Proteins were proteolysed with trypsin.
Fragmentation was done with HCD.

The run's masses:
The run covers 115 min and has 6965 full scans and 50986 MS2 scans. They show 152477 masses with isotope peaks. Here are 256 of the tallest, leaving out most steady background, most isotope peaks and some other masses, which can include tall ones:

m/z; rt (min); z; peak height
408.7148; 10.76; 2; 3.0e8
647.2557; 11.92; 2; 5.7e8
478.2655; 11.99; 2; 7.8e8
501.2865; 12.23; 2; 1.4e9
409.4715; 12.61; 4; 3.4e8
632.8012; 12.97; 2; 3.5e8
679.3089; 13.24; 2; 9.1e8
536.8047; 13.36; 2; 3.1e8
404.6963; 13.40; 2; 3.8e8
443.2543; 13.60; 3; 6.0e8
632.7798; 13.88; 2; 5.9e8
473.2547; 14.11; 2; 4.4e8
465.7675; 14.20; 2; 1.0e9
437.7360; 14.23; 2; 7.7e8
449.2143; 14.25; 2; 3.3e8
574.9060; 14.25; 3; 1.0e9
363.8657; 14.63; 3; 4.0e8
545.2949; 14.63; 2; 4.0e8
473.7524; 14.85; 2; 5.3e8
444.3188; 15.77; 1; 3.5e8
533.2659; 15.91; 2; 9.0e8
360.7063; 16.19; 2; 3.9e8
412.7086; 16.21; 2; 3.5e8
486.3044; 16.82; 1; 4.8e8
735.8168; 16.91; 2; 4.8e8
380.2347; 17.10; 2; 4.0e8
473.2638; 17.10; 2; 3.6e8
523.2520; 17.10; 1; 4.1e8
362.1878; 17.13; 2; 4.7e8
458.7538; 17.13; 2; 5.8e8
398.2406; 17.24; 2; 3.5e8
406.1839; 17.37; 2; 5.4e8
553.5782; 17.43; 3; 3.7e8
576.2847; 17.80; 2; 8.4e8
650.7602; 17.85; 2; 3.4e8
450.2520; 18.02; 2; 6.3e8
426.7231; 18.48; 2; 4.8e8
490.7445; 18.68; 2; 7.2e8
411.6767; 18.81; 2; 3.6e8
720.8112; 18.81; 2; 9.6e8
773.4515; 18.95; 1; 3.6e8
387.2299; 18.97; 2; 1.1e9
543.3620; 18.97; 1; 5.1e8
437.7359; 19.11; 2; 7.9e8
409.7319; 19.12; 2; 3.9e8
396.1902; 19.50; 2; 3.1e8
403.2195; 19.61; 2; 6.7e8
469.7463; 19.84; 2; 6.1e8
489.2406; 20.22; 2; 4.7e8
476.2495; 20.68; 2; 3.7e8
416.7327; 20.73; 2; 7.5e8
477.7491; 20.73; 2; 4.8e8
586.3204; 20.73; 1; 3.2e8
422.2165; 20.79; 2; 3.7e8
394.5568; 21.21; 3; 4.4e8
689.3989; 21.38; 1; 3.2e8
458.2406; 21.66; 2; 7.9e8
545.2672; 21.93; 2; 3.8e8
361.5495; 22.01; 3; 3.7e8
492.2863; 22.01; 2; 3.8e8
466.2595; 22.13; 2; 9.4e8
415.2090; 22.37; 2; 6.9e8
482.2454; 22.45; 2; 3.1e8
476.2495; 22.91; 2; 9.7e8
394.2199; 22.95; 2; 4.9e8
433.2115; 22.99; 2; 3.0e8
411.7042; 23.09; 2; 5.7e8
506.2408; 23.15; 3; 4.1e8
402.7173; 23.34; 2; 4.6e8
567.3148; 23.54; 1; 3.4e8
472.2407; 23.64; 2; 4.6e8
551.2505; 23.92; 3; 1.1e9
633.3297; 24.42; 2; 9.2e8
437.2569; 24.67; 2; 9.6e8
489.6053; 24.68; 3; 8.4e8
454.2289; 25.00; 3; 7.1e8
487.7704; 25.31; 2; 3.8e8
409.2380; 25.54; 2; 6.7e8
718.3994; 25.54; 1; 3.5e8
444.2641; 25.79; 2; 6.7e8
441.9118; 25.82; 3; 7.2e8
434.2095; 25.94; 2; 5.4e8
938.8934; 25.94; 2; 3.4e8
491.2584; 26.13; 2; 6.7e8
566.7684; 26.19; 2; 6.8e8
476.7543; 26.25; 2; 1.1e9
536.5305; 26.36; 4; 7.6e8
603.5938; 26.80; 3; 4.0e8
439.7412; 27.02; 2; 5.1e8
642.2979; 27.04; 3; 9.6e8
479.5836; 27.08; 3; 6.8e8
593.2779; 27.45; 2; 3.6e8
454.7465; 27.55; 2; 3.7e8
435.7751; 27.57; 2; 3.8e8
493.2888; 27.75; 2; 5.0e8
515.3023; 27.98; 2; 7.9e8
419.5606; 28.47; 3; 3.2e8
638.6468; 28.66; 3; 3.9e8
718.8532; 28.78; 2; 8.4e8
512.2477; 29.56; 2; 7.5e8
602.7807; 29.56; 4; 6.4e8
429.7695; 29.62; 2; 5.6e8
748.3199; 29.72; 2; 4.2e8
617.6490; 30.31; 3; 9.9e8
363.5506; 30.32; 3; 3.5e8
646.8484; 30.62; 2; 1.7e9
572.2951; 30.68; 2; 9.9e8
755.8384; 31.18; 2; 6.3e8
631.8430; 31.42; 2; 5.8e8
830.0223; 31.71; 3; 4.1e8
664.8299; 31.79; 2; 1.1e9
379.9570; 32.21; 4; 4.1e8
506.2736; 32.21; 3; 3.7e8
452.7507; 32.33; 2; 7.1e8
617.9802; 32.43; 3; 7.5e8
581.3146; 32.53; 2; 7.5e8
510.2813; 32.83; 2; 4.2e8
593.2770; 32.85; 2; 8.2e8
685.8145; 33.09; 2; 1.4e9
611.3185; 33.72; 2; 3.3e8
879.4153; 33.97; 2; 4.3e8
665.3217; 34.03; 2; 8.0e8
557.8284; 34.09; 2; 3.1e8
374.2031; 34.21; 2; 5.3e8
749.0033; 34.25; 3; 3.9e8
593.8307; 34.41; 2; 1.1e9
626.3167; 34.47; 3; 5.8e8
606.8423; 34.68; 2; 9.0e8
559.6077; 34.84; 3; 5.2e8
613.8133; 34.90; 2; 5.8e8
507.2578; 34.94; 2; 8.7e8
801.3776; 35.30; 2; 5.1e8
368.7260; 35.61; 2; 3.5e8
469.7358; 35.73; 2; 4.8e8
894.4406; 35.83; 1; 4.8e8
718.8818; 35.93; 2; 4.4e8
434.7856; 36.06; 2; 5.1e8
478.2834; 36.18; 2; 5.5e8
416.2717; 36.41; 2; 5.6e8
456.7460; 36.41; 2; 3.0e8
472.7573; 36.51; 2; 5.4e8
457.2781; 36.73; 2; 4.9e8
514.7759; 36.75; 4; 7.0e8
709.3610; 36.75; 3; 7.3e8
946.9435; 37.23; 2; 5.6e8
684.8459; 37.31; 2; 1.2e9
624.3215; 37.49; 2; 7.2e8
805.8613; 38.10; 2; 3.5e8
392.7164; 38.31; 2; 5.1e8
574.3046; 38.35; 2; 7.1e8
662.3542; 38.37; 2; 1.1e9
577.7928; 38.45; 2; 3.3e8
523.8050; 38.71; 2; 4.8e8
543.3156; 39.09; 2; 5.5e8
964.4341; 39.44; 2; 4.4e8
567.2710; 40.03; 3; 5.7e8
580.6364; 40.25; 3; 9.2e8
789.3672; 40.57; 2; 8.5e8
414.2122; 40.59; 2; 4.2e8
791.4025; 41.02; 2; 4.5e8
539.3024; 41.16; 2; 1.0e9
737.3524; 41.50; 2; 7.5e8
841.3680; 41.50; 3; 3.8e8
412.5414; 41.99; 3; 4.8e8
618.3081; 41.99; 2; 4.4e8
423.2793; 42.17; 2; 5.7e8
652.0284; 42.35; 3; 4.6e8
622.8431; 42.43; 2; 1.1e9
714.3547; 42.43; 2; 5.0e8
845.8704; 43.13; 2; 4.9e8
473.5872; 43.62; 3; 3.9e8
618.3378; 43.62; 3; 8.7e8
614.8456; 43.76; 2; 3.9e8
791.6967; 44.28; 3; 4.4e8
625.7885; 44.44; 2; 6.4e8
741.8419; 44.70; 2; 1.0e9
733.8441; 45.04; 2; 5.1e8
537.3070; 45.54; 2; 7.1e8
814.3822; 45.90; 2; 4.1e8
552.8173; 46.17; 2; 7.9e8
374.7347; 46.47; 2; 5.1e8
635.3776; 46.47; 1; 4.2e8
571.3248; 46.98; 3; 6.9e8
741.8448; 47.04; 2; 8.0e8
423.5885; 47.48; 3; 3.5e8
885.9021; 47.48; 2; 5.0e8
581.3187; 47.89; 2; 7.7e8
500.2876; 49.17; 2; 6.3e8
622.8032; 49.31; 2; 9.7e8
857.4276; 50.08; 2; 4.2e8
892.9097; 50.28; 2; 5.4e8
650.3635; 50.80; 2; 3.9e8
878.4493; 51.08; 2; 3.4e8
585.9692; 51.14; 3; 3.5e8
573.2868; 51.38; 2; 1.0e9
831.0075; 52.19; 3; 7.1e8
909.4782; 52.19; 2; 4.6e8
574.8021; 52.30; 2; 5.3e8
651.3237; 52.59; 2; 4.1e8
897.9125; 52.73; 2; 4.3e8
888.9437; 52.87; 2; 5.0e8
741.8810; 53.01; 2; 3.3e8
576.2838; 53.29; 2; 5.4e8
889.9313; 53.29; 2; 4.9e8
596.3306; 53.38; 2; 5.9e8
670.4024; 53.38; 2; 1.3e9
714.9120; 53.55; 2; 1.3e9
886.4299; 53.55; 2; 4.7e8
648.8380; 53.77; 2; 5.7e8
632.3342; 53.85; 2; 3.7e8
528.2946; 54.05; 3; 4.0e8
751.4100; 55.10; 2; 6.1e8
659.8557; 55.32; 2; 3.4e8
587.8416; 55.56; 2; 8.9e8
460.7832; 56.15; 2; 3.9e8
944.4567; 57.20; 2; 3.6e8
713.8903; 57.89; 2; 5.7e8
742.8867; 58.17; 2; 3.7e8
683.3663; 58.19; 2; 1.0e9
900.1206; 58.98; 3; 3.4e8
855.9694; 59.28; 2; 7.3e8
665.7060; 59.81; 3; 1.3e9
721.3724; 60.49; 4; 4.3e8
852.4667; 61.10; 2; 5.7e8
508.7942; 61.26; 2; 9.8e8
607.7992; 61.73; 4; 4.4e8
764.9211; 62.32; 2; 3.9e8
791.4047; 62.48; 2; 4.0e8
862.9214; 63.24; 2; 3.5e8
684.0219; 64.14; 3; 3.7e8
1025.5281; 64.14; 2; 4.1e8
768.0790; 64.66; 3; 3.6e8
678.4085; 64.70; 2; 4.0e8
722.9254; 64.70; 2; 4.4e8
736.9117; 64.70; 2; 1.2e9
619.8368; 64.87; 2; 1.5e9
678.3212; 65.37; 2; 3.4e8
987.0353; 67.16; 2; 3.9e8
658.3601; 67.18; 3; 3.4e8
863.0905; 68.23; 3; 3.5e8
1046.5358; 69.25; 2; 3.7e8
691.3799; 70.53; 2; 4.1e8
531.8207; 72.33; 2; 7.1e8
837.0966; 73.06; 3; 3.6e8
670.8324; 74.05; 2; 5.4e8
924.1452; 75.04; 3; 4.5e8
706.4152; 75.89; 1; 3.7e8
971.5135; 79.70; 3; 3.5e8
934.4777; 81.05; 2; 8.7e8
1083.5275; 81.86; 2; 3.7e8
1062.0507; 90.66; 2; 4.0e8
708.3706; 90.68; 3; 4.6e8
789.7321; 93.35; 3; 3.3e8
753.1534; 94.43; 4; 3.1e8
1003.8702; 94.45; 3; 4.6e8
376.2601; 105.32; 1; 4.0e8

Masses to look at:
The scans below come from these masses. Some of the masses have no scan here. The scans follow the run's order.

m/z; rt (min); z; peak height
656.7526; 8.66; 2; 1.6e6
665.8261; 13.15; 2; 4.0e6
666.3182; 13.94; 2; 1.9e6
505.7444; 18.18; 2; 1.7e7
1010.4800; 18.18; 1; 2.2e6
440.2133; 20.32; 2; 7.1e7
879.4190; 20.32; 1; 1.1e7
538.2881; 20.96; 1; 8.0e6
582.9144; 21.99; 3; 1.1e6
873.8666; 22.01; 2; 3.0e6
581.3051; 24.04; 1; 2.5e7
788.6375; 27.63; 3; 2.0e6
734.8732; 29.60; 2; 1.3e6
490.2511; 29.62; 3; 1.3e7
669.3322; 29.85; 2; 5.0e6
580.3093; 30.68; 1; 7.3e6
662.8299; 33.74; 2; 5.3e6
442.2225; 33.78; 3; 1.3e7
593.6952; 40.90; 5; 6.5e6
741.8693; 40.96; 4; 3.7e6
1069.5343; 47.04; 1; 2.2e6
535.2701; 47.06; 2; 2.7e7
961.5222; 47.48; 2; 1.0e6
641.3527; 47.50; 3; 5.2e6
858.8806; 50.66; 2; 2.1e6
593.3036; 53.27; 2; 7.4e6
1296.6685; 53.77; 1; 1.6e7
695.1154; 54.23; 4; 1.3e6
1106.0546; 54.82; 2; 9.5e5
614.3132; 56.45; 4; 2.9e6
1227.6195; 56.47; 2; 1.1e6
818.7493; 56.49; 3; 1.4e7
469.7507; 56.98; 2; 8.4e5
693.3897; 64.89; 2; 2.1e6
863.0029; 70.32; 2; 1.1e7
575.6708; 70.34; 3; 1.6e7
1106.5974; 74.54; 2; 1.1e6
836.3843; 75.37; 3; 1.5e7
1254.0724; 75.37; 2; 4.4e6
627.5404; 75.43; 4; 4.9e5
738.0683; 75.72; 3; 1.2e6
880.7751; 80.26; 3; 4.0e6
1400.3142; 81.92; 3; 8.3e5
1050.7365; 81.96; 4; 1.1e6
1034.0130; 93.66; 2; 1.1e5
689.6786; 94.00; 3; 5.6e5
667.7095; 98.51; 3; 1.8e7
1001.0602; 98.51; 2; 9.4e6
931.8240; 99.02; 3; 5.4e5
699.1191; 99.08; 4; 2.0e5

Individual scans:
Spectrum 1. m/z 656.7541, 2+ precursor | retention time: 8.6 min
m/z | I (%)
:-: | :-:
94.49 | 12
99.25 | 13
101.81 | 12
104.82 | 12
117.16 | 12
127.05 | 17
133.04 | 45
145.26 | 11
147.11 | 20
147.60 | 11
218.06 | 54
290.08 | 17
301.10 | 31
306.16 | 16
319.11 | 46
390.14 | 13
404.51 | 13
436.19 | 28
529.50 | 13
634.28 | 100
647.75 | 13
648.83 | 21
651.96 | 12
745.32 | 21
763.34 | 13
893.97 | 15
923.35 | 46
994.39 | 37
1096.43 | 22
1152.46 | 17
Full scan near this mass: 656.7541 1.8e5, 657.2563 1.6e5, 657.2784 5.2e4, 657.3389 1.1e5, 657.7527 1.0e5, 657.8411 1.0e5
Labelled peaks:
634.28: y5
218.06: b2
319.11: b3
923.35: y7
133.04: a1
994.39: y8
301.10: b3-H2O
436.19: y3
745.32: y6-H2O
147.11: y1
290.08: C[+57.0215]E internal
1152.46: y10
390.14: b4
763.34: y6
647.75: precursor-H2O++
Likeliest peptide: C[+57.0215]GTAC[+57.0215]EPTC[+57.0215]EK 0.99

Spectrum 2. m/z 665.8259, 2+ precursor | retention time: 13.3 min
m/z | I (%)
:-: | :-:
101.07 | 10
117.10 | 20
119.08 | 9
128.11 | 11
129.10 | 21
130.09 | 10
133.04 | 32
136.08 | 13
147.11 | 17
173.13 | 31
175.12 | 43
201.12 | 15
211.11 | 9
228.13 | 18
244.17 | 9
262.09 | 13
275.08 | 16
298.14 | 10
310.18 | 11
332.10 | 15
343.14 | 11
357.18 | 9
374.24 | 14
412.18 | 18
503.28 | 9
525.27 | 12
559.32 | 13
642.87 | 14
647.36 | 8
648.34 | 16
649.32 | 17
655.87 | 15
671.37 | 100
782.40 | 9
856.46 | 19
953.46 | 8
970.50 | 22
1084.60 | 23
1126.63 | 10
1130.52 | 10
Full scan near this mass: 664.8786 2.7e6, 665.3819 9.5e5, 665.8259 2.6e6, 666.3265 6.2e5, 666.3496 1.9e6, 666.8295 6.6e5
Labelled peaks:
671.37: y6
133.04: Imm-C(cam)
173.13: a2
970.50: y9
129.10: y1-H2O
856.46: y8
412.18: PAEN internal
147.11: y1
332.10: C[+57.0215]NG internal
201.12: b2
374.24: y3
525.27: PAENI internal
343.14: b3-H2O
1130.52: y10
298.14: PAE internal
130.09: y1-NH3
101.07: Imm-Q
357.18: ENI internal
782.40: y7-NH3
503.28: y4
Likeliest peptide: VTC[+57.0215]NGQPAENIK 0.99

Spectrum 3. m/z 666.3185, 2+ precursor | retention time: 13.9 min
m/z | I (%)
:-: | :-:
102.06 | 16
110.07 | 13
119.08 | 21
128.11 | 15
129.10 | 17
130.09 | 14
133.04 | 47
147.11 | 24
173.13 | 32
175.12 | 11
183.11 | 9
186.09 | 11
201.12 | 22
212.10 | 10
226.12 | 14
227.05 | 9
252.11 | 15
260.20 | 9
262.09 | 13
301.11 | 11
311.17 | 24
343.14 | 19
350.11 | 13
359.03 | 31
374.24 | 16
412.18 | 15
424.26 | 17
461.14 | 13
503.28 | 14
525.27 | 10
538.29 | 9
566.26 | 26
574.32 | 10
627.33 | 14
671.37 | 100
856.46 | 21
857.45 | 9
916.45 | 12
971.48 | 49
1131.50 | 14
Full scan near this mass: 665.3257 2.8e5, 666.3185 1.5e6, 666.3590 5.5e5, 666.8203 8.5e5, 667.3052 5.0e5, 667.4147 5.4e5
Against scan 2, this peptide measures about 0.99 Da heavier. Recurring here: scan 2's b2, y1, y3, y4, y6 and y8. Moved by the same mass: that scan's y9 to 971.48, y10 to 1131.50.
Labelled peaks:
671.37: y6
971.48: y9
133.04: Imm-C(cam)
173.13: a2
566.26: y10++
147.11: y1
201.12: b2
856.46: y8
343.14: b3-H2O
129.10: y1-H2O
374.24: y3
102.06: Imm-E
412.18: PAEN internal
226.12: QP internal
1131.50: y10
503.28: y4
130.09: y1-NH3
262.09: TC[+57.0215] internal
461.14: C[+57.0215]N[+0.9840]GQ internal
186.09: GQ internal
301.11: N[+0.9840]GQ internal
574.32: y5
525.27: PAENI internal
260.20: y2
183.11: b2-H2O
Likeliest peptide: VTC[+57.0215]N[+0.9840]GQPAENIK 0.95

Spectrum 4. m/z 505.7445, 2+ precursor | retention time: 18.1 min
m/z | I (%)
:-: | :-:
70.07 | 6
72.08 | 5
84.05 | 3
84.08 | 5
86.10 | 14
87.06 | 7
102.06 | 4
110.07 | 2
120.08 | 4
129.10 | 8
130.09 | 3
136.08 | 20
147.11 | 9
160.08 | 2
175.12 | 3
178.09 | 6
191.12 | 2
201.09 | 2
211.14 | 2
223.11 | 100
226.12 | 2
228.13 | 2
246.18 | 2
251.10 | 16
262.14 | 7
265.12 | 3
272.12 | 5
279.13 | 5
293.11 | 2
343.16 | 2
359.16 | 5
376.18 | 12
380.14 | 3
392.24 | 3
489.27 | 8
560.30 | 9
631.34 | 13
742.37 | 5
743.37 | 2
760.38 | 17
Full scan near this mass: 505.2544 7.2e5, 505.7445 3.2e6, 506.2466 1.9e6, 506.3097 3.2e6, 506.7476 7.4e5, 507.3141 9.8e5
Labelled peaks:
223.11: a2
136.08: Imm-Y
760.38: y7
251.10: b2
86.10: Imm-L/I
631.34: y6
376.18: y3
147.11: y1
560.30: y5
489.27: y4
129.10: y1-H2O
262.14: y2
87.06: Imm-N
742.37: y7-H2O
84.08: Imm-K-NH3
359.16: y3-NH3
272.12: EAA internal
102.06: Imm-E
130.09: y1-NH3
380.14: b3
84.05: Imm-E-H2O
265.12: YE-CO internal
293.11: YE internal
228.13: LN internal
201.09: EA internal
343.16: LND internal
Likeliest peptide: SYEAALNDK 0.99

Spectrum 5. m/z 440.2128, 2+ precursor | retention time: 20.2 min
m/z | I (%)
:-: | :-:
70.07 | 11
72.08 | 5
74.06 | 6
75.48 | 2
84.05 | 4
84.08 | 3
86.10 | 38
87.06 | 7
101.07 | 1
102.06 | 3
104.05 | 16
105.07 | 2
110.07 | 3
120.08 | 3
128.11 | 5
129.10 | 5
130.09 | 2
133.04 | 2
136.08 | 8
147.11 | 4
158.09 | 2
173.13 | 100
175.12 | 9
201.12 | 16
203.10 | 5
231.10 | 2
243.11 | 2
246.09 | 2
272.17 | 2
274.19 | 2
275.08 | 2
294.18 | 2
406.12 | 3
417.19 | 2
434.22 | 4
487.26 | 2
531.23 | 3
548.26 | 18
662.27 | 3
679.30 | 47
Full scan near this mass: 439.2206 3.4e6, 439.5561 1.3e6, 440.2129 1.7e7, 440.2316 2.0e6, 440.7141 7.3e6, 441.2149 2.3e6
Labelled peaks:
173.13: a2
679.30: y5
86.10: Imm-L/I
548.26: y4
104.05: Imm-M
201.12: b2
175.12: y1
87.06: Imm-N
72.08: Imm-V
434.22: y3
662.27: y5-NH3
531.23: y4-NH3
406.12: MNC[+57.0215] internal
274.19: y2
417.19: y3-NH3
158.09: y1-NH3
133.04: Imm-C(cam)
275.08: NC[+57.0215] internal
246.09: MN internal
Likeliest peptide: SIMNC[+57.0215]VR 0.99

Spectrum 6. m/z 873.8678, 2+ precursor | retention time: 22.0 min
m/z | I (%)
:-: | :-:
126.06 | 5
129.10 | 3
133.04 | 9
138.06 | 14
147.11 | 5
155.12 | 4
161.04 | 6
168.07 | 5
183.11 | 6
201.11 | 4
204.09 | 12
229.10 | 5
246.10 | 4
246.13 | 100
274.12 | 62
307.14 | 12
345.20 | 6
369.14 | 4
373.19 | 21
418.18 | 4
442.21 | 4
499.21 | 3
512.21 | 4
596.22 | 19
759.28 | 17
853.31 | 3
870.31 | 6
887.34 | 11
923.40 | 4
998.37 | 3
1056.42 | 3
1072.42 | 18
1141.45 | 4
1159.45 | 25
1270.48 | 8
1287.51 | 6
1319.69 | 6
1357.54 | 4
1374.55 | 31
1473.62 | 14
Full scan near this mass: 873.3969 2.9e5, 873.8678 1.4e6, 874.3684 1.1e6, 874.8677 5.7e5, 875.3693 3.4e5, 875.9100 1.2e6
Labelled peaks:
246.13: a2
274.12: b2
1374.55: y11
1159.45: y9
373.19: b3
596.22: y4
1072.42: y8
759.28: y5
1473.62: y12
307.14: y2
887.34: y6
133.04: a1
1270.48: y10-NH3
1287.51: y10
345.20: a3
870.31: y6-NH3
147.11: y1
418.18: y3-H2O
442.21: b4-H2O
1141.45: y9-H2O
129.10: y1-H2O
998.37: y7-NH3
Likeliest peptide: C[+57.0215]IVSQSGQQYC[+57.0215]EC[+57.0215]K 0.99

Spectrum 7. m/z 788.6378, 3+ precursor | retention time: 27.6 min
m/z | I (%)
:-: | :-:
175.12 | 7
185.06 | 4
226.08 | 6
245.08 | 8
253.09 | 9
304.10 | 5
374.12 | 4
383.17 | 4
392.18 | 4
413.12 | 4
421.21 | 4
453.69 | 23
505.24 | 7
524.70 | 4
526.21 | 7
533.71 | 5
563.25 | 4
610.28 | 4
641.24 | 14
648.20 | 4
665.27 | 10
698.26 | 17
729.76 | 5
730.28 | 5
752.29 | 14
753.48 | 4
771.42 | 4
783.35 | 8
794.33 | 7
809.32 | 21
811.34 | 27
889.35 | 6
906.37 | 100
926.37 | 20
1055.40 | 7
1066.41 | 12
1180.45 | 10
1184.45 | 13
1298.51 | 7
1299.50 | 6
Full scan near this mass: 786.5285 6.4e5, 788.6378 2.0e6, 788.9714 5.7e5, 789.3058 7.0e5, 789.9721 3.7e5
Labelled peaks:
906.37: y8
811.34: b7
453.69: y8++
809.32: y7
926.37: b8
698.26: b6
641.24: b5
752.29: y6
1184.45: b10
1066.41: y9
665.27: y5
1180.45: y10
253.09: b2
783.35: a7
245.08: DE internal
1298.51: b11
526.21: b4
505.24: y4
1055.40: b9
175.12: y1
889.35: y8-NH3
729.76: b12++
533.71: y9++
413.12: b3
374.12: DEE internal
524.70: y9-H2O++
Likeliest peptide: HDC[+57.0215]LDGIDEENC[+57.0215]PGSC[+57.0215]SNER 0.99

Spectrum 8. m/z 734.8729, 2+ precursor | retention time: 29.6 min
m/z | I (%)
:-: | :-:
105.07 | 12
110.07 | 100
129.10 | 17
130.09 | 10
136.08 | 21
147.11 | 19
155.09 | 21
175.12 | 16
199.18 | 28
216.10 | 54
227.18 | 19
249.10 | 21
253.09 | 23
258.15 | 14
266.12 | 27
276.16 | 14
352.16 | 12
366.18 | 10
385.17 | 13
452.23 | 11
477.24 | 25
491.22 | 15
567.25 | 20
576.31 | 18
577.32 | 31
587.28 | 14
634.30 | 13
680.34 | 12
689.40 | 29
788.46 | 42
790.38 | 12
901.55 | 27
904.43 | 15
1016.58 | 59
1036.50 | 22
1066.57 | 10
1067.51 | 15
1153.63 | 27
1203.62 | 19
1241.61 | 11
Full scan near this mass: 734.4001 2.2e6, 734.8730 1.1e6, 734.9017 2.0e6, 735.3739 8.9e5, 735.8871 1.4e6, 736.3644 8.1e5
Labelled peaks:
110.07: Imm-H
266.12: b2
249.10: b2-NH3
147.11: y1
1203.62: y10
129.10: y1-H2O
491.22: b8++
258.15: y2-H2O
276.16: y2
385.17: b3-H2O
130.09: y1-NH3
1066.57: y9
Likeliest peptide: HQHGITC[+57.0215]FLVEK 0.90
Another precursor seems to contribute: SQVHDIVLVGGSTR, 2+, precursor 734.40. Ions: y1 175.12, b2 216.10, b4 452.23, y5 477.24, b5 567.25, y6 576.31, b6 680.34, y7 689.40, y8 788.46, y9 901.55, y10 1016.58, y11 1153.63

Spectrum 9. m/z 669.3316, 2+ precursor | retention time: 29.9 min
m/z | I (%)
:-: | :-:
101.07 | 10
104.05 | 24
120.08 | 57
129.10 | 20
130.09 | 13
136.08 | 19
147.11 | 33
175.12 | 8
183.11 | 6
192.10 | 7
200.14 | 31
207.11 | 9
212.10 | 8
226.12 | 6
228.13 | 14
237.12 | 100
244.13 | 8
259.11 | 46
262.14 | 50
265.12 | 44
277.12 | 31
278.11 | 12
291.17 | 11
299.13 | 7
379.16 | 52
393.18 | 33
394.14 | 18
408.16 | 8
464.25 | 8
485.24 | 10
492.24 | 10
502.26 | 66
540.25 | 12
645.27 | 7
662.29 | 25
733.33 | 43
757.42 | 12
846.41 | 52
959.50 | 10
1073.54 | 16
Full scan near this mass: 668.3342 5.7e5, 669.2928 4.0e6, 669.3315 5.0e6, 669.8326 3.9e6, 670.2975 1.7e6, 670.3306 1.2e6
Labelled peaks:
237.12: a2
502.26: y5
379.16: b3
846.41: y8
265.12: b2
733.33: y7
147.11: y1
200.14: NI-CO internal
662.29: y6
129.10: y1-H2O
136.08: Imm-Y
1073.54: y10
228.13: NI internal
130.09: y1-NH3
278.11: YN internal
291.17: y3
492.24: b4
959.50: y9
485.24: y5-NH3
464.25: a4
212.10: PN internal
299.13: PNS internal
645.27: y6-NH3
Likeliest peptide: TYNIIAC[+57.0215]PNSGK 0.99

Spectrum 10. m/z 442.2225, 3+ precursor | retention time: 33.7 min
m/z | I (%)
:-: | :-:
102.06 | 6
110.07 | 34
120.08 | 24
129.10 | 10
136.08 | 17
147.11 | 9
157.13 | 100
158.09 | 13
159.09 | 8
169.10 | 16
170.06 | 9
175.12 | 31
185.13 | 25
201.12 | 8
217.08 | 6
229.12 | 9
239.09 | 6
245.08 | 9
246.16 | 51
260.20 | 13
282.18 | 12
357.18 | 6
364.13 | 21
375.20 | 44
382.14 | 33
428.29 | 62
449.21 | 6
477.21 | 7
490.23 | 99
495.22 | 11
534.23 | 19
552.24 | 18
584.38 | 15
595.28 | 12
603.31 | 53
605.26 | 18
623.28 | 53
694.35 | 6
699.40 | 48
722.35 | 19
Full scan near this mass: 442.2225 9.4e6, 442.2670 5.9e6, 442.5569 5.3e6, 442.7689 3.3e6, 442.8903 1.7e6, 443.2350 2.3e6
Labelled peaks:
490.23: y4
603.31: y5
623.28: b6
246.16: y2
375.20: y3
110.07: Imm-H
382.14: b3
175.12: y1
364.13: b3-H2O
534.23: b5-H2O
722.35: b7
605.26: b6-H2O
552.24: b5
158.09: y1-NH3
595.28: a6
495.22: b4
245.08: b2
229.12: LD internal
201.12: LD-CO internal
477.21: b4-H2O
357.18: y3-H2O
217.08: a2
102.06: a1
694.35: a7
Likeliest peptide: EDHIGAVLDEAR 0.99

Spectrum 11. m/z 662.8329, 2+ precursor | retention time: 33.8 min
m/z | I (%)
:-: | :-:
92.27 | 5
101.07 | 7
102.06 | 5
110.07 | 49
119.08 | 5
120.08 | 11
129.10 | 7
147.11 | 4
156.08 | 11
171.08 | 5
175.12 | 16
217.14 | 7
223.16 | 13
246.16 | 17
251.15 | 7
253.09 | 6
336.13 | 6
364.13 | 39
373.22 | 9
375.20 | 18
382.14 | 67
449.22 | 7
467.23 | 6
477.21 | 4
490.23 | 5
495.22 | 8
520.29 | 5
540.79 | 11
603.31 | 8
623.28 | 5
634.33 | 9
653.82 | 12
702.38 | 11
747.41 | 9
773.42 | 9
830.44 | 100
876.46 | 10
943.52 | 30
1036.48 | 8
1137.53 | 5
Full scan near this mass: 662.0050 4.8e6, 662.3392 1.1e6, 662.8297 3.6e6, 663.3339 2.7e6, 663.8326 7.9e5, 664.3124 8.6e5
The same neutral mass as scan 10, at another charge and at about the same time. Shared peaks include that scan's b3, b4, b6, y1, y2, y3, y4 and y5.
Labelled peaks:
830.44: y8
382.14: b3
110.07: Imm-H
364.13: b3-H2O
943.52: y9
375.20: y3
246.16: y2
175.12: y1
223.16: HI-CO internal
653.82: precursor-H2O++
702.38: y6
540.79: y10++
773.42: y7
603.31: y5
495.22: b4
251.15: HI internal
467.23: a4
253.09: DH internal
490.23: y4
102.06: a1
623.28: b6
477.21: b4-H2O
Likeliest peptide: EDHIGAVLDEAR 0.99

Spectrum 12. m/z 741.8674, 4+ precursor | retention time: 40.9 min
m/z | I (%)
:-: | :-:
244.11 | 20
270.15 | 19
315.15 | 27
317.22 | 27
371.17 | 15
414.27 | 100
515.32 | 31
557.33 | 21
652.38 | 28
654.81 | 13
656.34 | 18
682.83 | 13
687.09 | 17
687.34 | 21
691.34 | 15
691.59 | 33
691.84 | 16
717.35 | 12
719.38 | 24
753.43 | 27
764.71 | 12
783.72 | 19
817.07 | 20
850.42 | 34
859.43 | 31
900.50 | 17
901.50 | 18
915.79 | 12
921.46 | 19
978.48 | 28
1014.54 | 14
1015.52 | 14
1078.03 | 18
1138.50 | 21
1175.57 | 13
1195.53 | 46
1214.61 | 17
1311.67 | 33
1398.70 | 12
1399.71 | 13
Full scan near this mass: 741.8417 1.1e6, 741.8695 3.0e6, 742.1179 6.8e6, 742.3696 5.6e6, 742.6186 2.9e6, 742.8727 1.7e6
Labelled peaks:
414.27: y4
1311.67: y12
515.32: y5
859.43: y25+++
652.38: y6
753.43: y7
315.15: WGA internal
317.22: y3
244.11: WG internal
783.72: y22+++
921.46: y26+++
656.34: y12++
1078.03: y20++
901.50: y8 isotope
900.50: y8
1214.61: b12
691.84: y13-NH3++ isotope
691.34: y13-NH3++
371.17: b3-H2O
1014.54: y9
1399.71: y13 isotope
1398.70: y13
764.71: y21+++
Likeliest peptide: TTWGAVGHGALYHSQSPEANFTHTPGLK 0.99

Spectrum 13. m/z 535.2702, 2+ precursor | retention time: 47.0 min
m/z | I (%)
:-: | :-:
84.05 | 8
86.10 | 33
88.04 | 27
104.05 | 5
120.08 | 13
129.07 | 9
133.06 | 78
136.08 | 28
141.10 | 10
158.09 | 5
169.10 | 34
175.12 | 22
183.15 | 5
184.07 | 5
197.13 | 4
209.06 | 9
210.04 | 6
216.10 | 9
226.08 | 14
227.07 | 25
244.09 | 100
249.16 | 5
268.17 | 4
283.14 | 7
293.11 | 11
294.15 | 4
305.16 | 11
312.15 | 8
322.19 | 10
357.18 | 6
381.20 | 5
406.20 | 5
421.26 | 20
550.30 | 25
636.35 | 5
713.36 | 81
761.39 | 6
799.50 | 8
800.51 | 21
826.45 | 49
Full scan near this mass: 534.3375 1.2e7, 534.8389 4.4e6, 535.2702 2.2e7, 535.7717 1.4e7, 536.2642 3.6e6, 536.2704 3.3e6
Labelled peaks:
244.09: b2
713.36: y5
826.45: y6
86.10: Imm-L/I
136.08: Imm-Y
88.04: a1
550.30: y4
227.07: b2-NH3
175.12: y1
421.26: y3
226.08: b2-H2O
120.08: Imm-F
305.16: y2-NH3
293.11: YE internal
322.19: y2
216.10: a2
84.05: Imm-E-H2O
357.18: b3
406.20: IYE internal
158.09: y1-NH3
Likeliest peptide: DQIYEVFR 0.99

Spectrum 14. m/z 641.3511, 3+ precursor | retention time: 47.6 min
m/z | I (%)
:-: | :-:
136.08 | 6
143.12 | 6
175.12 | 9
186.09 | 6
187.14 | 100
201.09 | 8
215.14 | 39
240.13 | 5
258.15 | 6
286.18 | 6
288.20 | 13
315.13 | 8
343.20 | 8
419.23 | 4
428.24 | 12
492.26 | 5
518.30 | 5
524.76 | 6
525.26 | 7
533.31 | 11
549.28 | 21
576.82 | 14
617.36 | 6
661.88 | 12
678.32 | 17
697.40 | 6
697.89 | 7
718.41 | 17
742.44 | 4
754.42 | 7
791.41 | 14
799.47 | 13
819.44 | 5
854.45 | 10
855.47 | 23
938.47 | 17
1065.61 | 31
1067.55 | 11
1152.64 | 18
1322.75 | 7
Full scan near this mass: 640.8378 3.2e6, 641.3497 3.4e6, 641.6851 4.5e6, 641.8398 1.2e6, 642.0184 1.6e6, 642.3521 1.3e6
Labelled peaks:
187.14: a2
215.14: b2
1065.61: y9
855.47: y7
1152.64: y10
718.41: y6
576.82: y10++
288.20: y2
661.88: y12++
428.24: y7++
533.31: y9++
854.45: y16++
175.12: y1
201.09: AE internal
315.13: AEN internal
697.89: y13++ isotope
1322.75: y12
754.42: y14++
697.40: y13++
186.09: NA internal
258.15: GLS internal
286.18: b3
617.36: y5
518.30: y4
240.13: GLS-H2O internal
419.23: y7-H2O++
Likeliest peptide: TLAENAGLSPIHTVTELR 0.99

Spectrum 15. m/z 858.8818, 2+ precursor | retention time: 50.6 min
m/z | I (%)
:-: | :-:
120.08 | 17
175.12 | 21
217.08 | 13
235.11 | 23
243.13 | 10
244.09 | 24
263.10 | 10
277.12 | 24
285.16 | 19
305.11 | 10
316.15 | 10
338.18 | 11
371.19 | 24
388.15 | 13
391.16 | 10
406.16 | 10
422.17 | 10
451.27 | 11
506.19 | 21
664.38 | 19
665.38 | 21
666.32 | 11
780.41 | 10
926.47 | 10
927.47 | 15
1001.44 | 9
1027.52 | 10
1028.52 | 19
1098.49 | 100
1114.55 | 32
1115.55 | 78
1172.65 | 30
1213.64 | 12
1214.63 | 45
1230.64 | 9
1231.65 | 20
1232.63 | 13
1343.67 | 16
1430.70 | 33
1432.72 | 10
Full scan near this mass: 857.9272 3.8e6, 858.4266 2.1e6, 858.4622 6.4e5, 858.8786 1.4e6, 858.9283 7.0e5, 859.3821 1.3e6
Labelled peaks:
1098.49: y9
235.11: a2
506.19: b4
175.12: y1
120.08: Imm-F
666.32: y5
263.10: b2
391.16: b3
1001.44: y8
Likeliest peptide: DFQDLPGYDAYQER 0.99
Another precursor seems to contribute: VGQSEVSTFDNVIYR, 2+, precursor 857.43. Ions: b3 285.16, y2 338.18, y3 451.27, y5 664.38, y7 926.47, y8 1027.52, y9 1114.55

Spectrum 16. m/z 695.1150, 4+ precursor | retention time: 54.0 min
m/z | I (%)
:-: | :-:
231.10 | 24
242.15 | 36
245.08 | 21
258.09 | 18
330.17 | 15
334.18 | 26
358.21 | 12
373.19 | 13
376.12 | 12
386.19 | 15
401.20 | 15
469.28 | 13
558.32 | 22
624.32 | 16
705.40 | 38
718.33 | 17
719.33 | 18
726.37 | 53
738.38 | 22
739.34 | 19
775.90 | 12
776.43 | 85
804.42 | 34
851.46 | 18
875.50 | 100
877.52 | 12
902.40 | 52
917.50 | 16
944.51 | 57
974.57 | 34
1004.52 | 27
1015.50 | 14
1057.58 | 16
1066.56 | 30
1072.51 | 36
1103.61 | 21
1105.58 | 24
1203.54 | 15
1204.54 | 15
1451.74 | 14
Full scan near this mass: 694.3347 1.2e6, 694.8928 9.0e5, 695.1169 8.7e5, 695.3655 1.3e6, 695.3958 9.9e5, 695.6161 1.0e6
Labelled peaks:
726.37: y13++
242.15: b2
1066.56: y10
851.46: b8-H2O
1451.74: y13
469.28: b4
775.90: y14++
Likeliest peptide: LQVQIGTEC[+57.0215]VVVPC[+57.0215]KPDDTIHAVAK 0.60
Another precursor seems to contribute: LATEVVAFSLGGPK, 2+, precursor 694.89. Ions: y4 358.21, y7 705.40, y8 776.43, y9 875.50, y10 974.57, y11 1103.61

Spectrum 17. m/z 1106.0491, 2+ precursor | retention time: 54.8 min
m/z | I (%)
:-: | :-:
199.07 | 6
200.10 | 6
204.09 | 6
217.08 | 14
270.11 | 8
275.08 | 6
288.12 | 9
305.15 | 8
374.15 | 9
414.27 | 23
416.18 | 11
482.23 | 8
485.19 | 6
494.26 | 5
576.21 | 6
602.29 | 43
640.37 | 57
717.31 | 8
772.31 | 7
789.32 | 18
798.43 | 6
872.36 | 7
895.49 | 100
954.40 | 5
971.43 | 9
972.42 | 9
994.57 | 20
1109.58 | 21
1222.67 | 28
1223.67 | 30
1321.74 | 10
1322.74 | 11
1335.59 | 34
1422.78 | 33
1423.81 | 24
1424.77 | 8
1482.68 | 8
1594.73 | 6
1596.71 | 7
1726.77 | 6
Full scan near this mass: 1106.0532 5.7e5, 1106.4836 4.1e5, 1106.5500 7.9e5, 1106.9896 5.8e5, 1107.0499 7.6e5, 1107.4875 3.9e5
Labelled peaks:
895.49: y9
640.37: y6
1422.78: y14
1223.67: y12 isotope
1222.67: y12
414.27: y4
1109.58: y11
994.57: y10
789.32: b7
217.08: b2
1322.74: y13 isotope
416.18: b4
1321.74: y13
972.42: b9-H2O isotope
971.43: b9-H2O
288.12: b3
374.15: C[+57.0215]NV internal
270.11: b3-H2O
482.23: PGTPE internal
872.36: b8-H2O
199.07: b2-H2O
576.21: b5
798.43: y8
275.08: C[+57.0215]N internal
200.10: AQ internal
494.26: PEGPL internal
Likeliest peptide: DTAQC[+57.0215]NVTVLDVPGTPEGPLK 0.99

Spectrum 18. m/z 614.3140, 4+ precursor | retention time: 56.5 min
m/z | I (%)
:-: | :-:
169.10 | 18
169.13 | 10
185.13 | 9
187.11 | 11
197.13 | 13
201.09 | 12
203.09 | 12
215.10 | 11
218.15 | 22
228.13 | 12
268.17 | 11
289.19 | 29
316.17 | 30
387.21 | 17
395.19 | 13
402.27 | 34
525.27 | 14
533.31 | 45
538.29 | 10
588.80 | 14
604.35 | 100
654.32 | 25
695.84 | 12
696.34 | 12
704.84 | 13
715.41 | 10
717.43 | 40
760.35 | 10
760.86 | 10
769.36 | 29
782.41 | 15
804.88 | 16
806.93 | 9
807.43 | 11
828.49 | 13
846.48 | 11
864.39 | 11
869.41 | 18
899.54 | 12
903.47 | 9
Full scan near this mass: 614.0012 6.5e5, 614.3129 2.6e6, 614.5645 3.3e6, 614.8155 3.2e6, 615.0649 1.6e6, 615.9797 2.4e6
Labelled peaks:
604.35: y6
533.31: y5
717.43: y7
402.27: y4
316.17: IAM internal
769.36: b14++
289.19: y3
654.32: b6
218.15: y2
869.41: b16++
169.10: b2
387.21: AMLA internal
804.88: b15++
782.41: b7
588.80: b11++
525.27: b5
197.13: PV internal
395.19: PPAE internal
704.84: b13++
696.34: b13-H2O++ isotope
695.84: b13-H2O++
201.09: AE internal
228.13: VQ internal
203.09: AM internal
846.48: y8
268.17: b3
169.13: PV-CO internal
185.13: IA internal
Likeliest peptide: APVQEEKPPAEMTEAEIAMLAAK 0.98

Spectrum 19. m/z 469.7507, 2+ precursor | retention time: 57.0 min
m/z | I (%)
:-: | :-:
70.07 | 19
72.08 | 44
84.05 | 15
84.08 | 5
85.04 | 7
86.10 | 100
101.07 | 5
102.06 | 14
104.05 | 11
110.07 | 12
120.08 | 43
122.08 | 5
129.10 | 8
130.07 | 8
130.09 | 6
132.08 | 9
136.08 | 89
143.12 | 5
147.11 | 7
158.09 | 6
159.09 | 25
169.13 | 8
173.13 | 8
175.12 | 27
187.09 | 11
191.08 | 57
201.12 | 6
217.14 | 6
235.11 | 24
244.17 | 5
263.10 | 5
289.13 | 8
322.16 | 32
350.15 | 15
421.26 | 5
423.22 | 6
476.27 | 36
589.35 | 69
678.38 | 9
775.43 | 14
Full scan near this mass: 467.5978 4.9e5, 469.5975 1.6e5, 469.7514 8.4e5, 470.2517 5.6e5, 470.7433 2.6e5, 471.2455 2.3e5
Labelled peaks:
86.10: Imm-L/I
136.08: Imm-Y
589.35: y5
476.27: y4
322.16: a2
175.12: y1
159.09: Imm-W
350.15: b2
775.43: y6
104.05: Imm-M
289.13: y2-NH3
158.09: y1-NH3
Likeliest peptide: YWLGLMR 0.99

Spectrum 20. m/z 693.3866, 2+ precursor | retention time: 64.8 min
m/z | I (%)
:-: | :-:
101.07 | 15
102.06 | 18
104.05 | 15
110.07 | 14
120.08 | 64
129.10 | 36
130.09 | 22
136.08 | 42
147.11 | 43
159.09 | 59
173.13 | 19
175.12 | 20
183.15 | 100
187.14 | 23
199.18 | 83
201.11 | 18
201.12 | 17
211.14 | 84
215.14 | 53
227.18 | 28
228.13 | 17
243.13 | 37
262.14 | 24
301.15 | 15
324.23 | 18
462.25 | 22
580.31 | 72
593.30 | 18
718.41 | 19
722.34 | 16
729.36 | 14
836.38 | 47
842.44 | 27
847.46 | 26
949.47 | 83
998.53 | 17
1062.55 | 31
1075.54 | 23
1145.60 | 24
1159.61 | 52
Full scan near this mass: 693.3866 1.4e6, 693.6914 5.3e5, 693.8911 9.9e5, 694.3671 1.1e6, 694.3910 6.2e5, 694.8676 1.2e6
Labelled peaks:
183.15: LP-CO internal
211.14: LP internal
949.47: y8
199.18: a2
580.31: y10++
1159.61: y10
836.38: y7
147.11: y1
129.10: y1-H2O
1062.55: y9
227.18: b2
262.14: y2
130.09: y1-NH3
462.25: y4
173.13: SI-CO internal
102.06: Imm-E
593.30: y5
324.23: b3
228.13: LN internal
201.12: SI internal
722.34: y6
104.05: Imm-M
Likeliest peptide: ILPLLNEMSIDK 0.90
Another precursor seems to contribute: IEFGVLNSFAYK, 2+, precursor 694.37. Ions: b2 243.13, y6 729.36, y7 842.44, y9 998.53, y10 1145.60

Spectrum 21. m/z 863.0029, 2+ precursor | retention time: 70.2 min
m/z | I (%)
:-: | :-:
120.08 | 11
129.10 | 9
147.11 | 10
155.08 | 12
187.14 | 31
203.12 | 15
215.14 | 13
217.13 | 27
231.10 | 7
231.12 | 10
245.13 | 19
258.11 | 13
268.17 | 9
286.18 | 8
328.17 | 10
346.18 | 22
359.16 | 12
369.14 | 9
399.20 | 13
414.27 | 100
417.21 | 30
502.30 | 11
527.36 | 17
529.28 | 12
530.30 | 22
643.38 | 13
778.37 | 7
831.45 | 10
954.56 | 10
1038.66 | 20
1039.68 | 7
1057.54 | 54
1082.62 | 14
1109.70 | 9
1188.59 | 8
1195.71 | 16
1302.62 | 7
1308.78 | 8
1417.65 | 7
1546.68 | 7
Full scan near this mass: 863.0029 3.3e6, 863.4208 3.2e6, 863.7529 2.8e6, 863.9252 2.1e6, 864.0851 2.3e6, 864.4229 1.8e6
Labelled peaks:
414.27: y4
417.21: b4
217.13: a2
530.30: b5
346.18: b3
245.13: b2
527.36: y5
1195.71: y11
1082.62: y10
258.11: QE internal
399.20: b4-H2O
155.08: PG internal
502.30: a5
120.08: Imm-F
328.17: b3-H2O
954.56: y9
147.11: y1
268.17: IPG internal
129.10: y1-H2O
286.18: TAL internal
Likeliest peptide: PFTALLQEQGIIPGIK 0.99

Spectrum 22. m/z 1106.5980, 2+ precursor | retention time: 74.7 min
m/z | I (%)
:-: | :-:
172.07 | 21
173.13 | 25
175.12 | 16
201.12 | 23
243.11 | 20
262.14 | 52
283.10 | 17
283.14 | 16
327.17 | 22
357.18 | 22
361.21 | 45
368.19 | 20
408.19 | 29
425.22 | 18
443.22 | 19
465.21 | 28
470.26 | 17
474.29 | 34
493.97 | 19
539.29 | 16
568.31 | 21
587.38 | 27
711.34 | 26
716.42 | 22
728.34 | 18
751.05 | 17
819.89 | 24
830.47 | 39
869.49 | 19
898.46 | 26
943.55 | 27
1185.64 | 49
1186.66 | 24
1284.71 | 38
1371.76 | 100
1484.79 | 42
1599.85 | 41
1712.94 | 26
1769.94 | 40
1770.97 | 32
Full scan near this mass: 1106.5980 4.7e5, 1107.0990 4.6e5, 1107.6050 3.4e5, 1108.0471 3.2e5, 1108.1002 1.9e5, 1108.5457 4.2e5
Labelled peaks:
1371.76: y12
262.14: y2
1185.64: y10
361.21: y3
1599.85: y14
1769.94: y16
830.47: y7
1284.71: y11
474.29: y4
587.38: y5
943.55: y8
711.34: b8-NH3
1712.94: y15
173.13: a2
201.12: b2
716.42: y6
172.07: GN internal
243.11: NQ internal
443.22: b5
728.34: b8
425.22: b5-H2O
470.26: LNEI internal
Likeliest peptide: SIGNAGLDISVNQLNEIIVDK 0.99

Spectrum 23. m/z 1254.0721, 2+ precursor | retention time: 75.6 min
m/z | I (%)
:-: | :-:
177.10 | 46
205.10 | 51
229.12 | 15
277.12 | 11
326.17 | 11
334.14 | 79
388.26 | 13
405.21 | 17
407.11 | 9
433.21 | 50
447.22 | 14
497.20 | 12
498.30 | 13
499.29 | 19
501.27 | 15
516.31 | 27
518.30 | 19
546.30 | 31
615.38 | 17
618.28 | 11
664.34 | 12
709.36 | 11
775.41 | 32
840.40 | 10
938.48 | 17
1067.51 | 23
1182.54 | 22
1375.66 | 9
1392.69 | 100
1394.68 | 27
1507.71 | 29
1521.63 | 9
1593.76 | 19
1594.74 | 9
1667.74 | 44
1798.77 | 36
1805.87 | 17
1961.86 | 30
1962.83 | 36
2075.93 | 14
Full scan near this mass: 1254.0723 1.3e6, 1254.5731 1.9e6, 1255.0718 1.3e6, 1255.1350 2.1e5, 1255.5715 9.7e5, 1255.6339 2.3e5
Labelled peaks:
1392.69: y11
334.14: b3
205.10: b2
433.21: b4
177.10: a2
1667.74: y13
1798.77: y14
775.41: y6
546.30: b5
1961.86: y15
1507.71: y12
516.31: y4
1067.51: y8
1182.54: y9
499.29: y4-NH3
518.30: a5
615.38: y5
405.21: a4
938.48: y7
229.12: EV internal
388.26: y3
498.30: y4-H2O
709.36: b6
277.12: FE internal
618.28: PIDEY internal
326.17: DPI internal
840.40: b7
407.11: MC[+57.0215]D internal
1375.66: y11-NH3
Likeliest peptide: GFEVLYMC[+57.0215]DPIDEYC[+57.0215]VQQLK 0.99

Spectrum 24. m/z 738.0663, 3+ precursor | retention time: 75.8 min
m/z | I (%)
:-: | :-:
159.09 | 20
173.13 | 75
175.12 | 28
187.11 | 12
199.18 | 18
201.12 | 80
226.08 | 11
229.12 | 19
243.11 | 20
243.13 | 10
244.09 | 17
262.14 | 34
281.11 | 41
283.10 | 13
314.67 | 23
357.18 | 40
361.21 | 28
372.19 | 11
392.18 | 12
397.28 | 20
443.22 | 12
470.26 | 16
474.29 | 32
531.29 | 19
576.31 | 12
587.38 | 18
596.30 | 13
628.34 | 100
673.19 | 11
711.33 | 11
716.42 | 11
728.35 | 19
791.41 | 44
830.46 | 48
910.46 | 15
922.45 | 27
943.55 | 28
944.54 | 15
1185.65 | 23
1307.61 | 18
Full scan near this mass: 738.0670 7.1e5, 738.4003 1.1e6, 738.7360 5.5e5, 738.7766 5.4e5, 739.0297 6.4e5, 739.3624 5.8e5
Same neutral mass as scan 22, at another charge. Shared peaks include that scan's y2, y3, y4, y5, y6, y7, y8 and y10.
Labelled peaks:
201.12: b2
173.13: a2
830.46: y7
357.18: LNE internal
262.14: y2
474.29: y4
361.21: y3
943.55: y8
1185.65: y10
243.11: NQ internal
728.35: b8
229.12: LD internal
587.38: y5
244.09: NE internal
470.26: LNEI internal
910.46: b10-H2O
596.30: b7-NH3
187.11: SV internal
443.22: b5
226.08: NE-H2O internal
711.33: b8-NH3
716.42: y6
372.19: b4
Likeliest peptide: SIGNAGLDISVNQLNEIIVDK 0.99

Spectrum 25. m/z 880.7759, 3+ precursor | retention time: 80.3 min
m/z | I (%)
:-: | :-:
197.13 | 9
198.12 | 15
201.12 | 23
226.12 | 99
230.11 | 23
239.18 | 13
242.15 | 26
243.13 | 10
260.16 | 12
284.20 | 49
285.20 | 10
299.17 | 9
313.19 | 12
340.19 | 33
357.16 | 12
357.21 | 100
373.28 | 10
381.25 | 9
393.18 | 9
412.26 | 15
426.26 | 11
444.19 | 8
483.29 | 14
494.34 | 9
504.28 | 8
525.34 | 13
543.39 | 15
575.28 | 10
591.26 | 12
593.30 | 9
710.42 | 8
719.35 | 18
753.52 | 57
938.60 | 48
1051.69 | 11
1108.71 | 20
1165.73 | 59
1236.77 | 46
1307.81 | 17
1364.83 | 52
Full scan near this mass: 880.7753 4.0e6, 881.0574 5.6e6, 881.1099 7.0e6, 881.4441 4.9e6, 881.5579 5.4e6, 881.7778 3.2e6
Labelled peaks:
357.21: y3
340.19: y3-NH3
242.15: y2-H2O
201.12: b2
357.16: PQM internal
260.16: y2
591.26: PQMSF internal
243.13: y2-NH3
575.28: b5-H2O
393.18: TQY internal
504.28: y4
444.19: PQMS internal
Likeliest peptide: TVTQYWNESLTELKPQMSFPQL 0.60

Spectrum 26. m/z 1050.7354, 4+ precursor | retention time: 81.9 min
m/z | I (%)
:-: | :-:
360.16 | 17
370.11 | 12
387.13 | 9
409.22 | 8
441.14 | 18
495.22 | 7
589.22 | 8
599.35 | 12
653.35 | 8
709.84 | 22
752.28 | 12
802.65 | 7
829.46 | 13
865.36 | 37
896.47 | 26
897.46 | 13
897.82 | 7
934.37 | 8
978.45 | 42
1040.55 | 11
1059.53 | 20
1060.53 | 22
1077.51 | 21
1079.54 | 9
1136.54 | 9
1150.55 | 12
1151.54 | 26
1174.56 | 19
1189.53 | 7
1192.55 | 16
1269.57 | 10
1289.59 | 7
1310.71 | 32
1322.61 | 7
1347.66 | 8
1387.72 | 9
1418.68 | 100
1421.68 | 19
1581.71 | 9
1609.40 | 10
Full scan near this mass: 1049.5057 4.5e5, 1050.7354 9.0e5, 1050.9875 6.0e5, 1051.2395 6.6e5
Labelled peaks:
1418.68: y12
978.45: b8
865.36: b7
896.47: y8
1060.53: y9 isotope
709.84: y12++
1077.51: b9
1059.53: y9
1174.56: y10
360.16: PFD internal
1192.55: b10
752.28: b6
1581.71: b14
589.22: b5
653.35: y5
409.22: y3
Likeliest peptide: SDRDDYLIVDSTNSNDGIEN[+0.9840]TENLVPFDYGSVMLYAR via the M+1 peak 0.25; SDRDDYLIVDSTNSNDGIENTEN[+0.9840]LVPFDYGSVMLYAR via the M+1 peak 0.25; SDRDDYLIVDSTNSN[+0.9840]DGIENTENLVPFDYGSVMLYAR via the M+1 peak 0.20; SDRDDYLIVDSTNSNDGIENTENLVPFDYGSVMLYAR via the M+2 peak 0.10
The extra dalton could be deamidation or an isotope peak.

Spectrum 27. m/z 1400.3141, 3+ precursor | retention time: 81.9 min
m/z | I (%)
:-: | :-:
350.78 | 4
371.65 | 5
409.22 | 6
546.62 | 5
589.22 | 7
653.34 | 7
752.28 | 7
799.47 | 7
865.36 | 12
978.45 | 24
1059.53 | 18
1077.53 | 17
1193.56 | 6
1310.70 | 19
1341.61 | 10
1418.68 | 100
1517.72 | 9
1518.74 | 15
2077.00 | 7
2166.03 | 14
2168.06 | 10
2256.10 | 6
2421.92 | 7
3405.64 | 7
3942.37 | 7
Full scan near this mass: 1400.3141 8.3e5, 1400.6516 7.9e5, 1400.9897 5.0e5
Labelled peaks:
1418.68: y12
978.45: b8
1059.53: y9
1077.53: b9
865.36: b7
1517.72: y13
653.34: y5
589.22: b5
752.28: b6
409.22: y3
Likeliest peptide: SDRDDYLIVDSTNSNDGIENTENLVPFDYGSVMLYAR via the M+1 peak 0.50; SDRDDYLIVDSTNSN[+0.9840]DGIENTENLVPFDYGSVMLYAR 0.10; SDRDDYLIVDSTNSNDGIEN[+0.9840]TENLVPFDYGSVMLYAR 0.10; SDRDDYLIVDSTN[+0.9840]SNDGIENTENLVPFDYGSVMLYAR 0.10
The extra dalton could be deamidation or an isotope peak.

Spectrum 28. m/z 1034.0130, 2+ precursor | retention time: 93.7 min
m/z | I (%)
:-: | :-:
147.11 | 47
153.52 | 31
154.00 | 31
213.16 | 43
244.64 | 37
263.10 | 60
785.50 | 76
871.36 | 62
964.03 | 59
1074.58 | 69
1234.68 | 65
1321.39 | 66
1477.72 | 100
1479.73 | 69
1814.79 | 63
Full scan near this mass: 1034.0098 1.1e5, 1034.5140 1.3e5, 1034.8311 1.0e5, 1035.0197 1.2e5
Labelled peaks:
1477.72: y13
785.50: y7
1234.68: y11
263.10: b2
147.11: y1
Likeliest peptide: FDVDLDQC[+57.0215]GTMILDALIK 0.90

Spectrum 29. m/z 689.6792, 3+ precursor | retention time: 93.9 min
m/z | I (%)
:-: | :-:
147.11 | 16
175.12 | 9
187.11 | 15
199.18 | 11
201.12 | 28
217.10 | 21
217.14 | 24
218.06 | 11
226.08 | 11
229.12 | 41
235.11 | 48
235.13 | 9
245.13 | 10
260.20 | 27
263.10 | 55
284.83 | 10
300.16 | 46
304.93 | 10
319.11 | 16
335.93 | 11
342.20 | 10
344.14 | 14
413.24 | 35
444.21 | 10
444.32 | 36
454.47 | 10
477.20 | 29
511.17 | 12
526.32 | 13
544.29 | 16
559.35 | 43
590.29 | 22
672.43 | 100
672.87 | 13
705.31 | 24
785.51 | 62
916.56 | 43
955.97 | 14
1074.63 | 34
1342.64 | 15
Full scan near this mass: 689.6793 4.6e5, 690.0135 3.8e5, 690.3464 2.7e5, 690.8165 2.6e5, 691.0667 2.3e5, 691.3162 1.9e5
Same neutral mass as scan 28, in a different charge state and at about the same time. Recurring here: scan 28's b2, y1 and y7.
Labelled peaks:
672.43: y6
785.51: y7
263.10: b2
235.11: a2
300.16: LDA internal
559.35: y5
916.56: y8
229.12: DL internal
444.32: y4
413.24: ILDA internal
1074.63: y10
477.20: b4
201.12: DL-CO internal
260.20: y2
705.31: b6
217.14: MI-CO internal
590.29: b5
319.11: C[+57.0215]GT internal
147.11: y1
218.06: C[+57.0215]G internal
342.20: ILD internal
245.13: MI internal
Likeliest peptide: FDVDLDQC[+57.0215]GTMILDALIK 0.99

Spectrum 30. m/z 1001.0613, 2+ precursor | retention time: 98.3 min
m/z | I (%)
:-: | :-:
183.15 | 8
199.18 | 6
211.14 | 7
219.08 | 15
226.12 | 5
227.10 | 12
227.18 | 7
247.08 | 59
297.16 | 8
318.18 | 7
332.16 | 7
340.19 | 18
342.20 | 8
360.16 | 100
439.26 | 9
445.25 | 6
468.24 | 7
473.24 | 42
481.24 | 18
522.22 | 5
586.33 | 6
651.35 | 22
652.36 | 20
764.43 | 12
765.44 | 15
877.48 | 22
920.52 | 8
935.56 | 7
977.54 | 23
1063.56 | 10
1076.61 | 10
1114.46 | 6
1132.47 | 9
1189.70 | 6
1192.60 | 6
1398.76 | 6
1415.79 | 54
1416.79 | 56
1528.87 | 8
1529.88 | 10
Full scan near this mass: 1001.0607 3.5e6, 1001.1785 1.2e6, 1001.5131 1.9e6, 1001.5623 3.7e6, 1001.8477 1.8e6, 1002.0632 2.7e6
Labelled peaks:
360.16: b3
247.08: b2
1416.79: y14 isotope
1415.79: y14
473.24: b4
977.54: y10
651.35: y6
340.19: LPE internal
481.24: y4
219.08: a2
764.43: y7
227.10: PE internal
1529.88: y15 isotope
1076.61: y11
439.26: PELV internal
183.15: LP-CO internal
1528.87: y15
342.20: ELV internal
920.52: y9
318.18: y3
332.16: a3
227.18: II internal
211.14: LP internal
445.25: a4
586.33: b5
1398.76: y14-NH3
199.18: II-CO internal
1189.70: y12
Likeliest peptide: DMIILPELVGGVIGIYNGK 0.99
Another precursor seems to contribute: QAIDDDSSQTAPILAGLLEWPQALYASK, 3+, precursor 1001.18. Ions: y4 468.24, y8 877.48, y9 1063.56, b11 1132.47, y10 1192.60

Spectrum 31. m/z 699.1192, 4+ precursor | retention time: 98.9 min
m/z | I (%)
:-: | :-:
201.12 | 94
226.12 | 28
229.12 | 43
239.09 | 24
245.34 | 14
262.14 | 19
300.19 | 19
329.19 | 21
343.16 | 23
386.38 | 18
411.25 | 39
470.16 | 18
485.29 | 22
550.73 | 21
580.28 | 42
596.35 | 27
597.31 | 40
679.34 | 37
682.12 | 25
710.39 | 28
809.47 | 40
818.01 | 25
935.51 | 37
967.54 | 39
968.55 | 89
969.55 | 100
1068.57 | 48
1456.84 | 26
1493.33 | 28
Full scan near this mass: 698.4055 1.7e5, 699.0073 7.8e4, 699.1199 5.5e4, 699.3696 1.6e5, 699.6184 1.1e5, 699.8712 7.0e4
Labelled peaks:
201.12: a2
1068.57: y9
229.12: b2
809.47: y7
597.31: y5
411.25: y3
710.39: y6
343.16: VNE internal
Likeliest peptide: DIMPLFTNPQLVNELC[+57.0215]VVIADHVR 0.90

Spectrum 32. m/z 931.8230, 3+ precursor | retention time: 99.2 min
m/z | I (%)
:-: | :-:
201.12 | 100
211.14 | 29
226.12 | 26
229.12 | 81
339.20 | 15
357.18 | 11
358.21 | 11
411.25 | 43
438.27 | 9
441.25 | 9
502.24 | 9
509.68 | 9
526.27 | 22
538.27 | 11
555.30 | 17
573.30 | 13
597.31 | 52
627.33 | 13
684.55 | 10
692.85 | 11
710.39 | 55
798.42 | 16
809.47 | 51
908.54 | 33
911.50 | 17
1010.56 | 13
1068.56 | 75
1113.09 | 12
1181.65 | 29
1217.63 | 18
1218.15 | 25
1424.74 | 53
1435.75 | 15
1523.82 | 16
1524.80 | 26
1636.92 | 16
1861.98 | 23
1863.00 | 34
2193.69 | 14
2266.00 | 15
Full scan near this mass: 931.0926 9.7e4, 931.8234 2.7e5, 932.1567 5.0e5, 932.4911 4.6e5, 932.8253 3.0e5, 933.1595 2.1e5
Same neutral mass as scan 31, at another charge and at about the same time. Recurring here: that scan's b2, y3, y5, y6, y7 and y9.
Labelled peaks:
201.12: a2
229.12: b2
1068.56: y9
710.39: y6
1424.74: y12
597.31: y5
809.47: y7
411.25: y3
908.54: y8
1181.65: y10
211.14: PL internal
226.12: PQ internal
1861.98: y16
526.27: y4
1523.82: y13
339.20: PQL internal
573.30: PLFTN internal
357.18: NEL internal
358.21: PLF internal
438.27: PQLV internal
Likeliest peptide: DIMPLFTNPQLVNELC[+57.0215]VVIADHVR 0.99

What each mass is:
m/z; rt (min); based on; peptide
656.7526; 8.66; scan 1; C[+57.0215]GTAC[+57.0215]EPTC[+57.0215]EK
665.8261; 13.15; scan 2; VTC[+57.0215]NGQPAENIK
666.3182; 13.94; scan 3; VTC[+57.0215]N[+0.9840]GQPAENIK
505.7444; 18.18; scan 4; SYEAALNDK
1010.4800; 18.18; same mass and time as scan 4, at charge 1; SYEAALNDK
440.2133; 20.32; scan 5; SIMNC[+57.0215]VR
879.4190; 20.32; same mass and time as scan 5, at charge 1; SIMNC[+57.0215]VR
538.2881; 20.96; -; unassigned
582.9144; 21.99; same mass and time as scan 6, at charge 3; C[+57.0215]IVSQSGQQYC[+57.0215]EC[+57.0215]K
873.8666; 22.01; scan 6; C[+57.0215]IVSQSGQQYC[+57.0215]EC[+57.0215]K
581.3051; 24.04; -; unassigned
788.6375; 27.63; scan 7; HDC[+57.0215]LDGIDEENC[+57.0215]PGSC[+57.0215]SNER
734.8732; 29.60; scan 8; HQHGITC[+57.0215]FLVEK
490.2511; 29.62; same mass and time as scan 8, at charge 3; HQHGITC[+57.0215]FLVEK
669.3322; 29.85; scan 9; TYNIIAC[+57.0215]PNSGK
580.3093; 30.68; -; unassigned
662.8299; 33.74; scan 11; EDHIGAVLDEAR
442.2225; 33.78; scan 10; EDHIGAVLDEAR
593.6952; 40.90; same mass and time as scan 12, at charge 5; TTWGAVGHGALYHSQSPEANFTHTPGLK
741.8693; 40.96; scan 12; TTWGAVGHGALYHSQSPEANFTHTPGLK
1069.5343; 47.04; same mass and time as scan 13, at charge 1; DQIYEVFR
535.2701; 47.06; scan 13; DQIYEVFR
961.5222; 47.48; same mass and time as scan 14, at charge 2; TLAENAGLSPIHTVTELR
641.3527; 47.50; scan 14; TLAENAGLSPIHTVTELR
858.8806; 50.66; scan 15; DFQDLPGYDAYQER
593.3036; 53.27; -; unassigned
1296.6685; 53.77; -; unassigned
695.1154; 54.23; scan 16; LQVQIGTEC[+57.0215]VVVPC[+57.0215]KPDDTIHAVAK (uncertain)
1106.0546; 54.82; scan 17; DTAQC[+57.0215]NVTVLDVPGTPEGPLK
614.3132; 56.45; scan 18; APVQEEKPPAEMTEAEIAMLAAK
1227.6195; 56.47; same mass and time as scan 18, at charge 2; APVQEEKPPAEMTEAEIAMLAAK
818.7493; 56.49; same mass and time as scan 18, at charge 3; APVQEEKPPAEMTEAEIAMLAAK
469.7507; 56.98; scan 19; YWLGLMR
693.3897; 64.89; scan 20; ILPLLNEMSIDK
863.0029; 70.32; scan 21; PFTALLQEQGIIPGIK
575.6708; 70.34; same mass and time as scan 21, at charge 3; PFTALLQEQGIIPGIK
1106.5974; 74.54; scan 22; SIGNAGLDISVNQLNEIIVDK
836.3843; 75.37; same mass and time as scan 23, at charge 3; GFEVLYMC[+57.0215]DPIDEYC[+57.0215]VQQLK
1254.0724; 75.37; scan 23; GFEVLYMC[+57.0215]DPIDEYC[+57.0215]VQQLK
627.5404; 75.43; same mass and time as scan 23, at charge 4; GFEVLYMC[+57.0215]DPIDEYC[+57.0215]VQQLK
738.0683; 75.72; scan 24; SIGNAGLDISVNQLNEIIVDK
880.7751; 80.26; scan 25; TVTQYWNESLTELKPQMSFPQL (uncertain)
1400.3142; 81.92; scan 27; SDRDDYLIVDSTNSNDGIENTENLVPFDYGSVMLYAR via the M+1 peak (uncertain)
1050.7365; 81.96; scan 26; SDRDDYLIVDSTNSNDGIEN[+0.9840]TENLVPFDYGSVMLYAR via the M+1 peak (only a guess)
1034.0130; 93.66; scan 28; FDVDLDQC[+57.0215]GTMILDALIK
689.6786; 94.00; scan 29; FDVDLDQC[+57.0215]GTMILDALIK
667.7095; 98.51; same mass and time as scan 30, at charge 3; DMIILPELVGGVIGIYNGK
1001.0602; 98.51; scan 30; DMIILPELVGGVIGIYNGK
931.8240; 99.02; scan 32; DIMPLFTNPQLVNELC[+57.0215]VVIADHVR
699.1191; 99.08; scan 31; DIMPLFTNPQLVNELC[+57.0215]VVIADHVR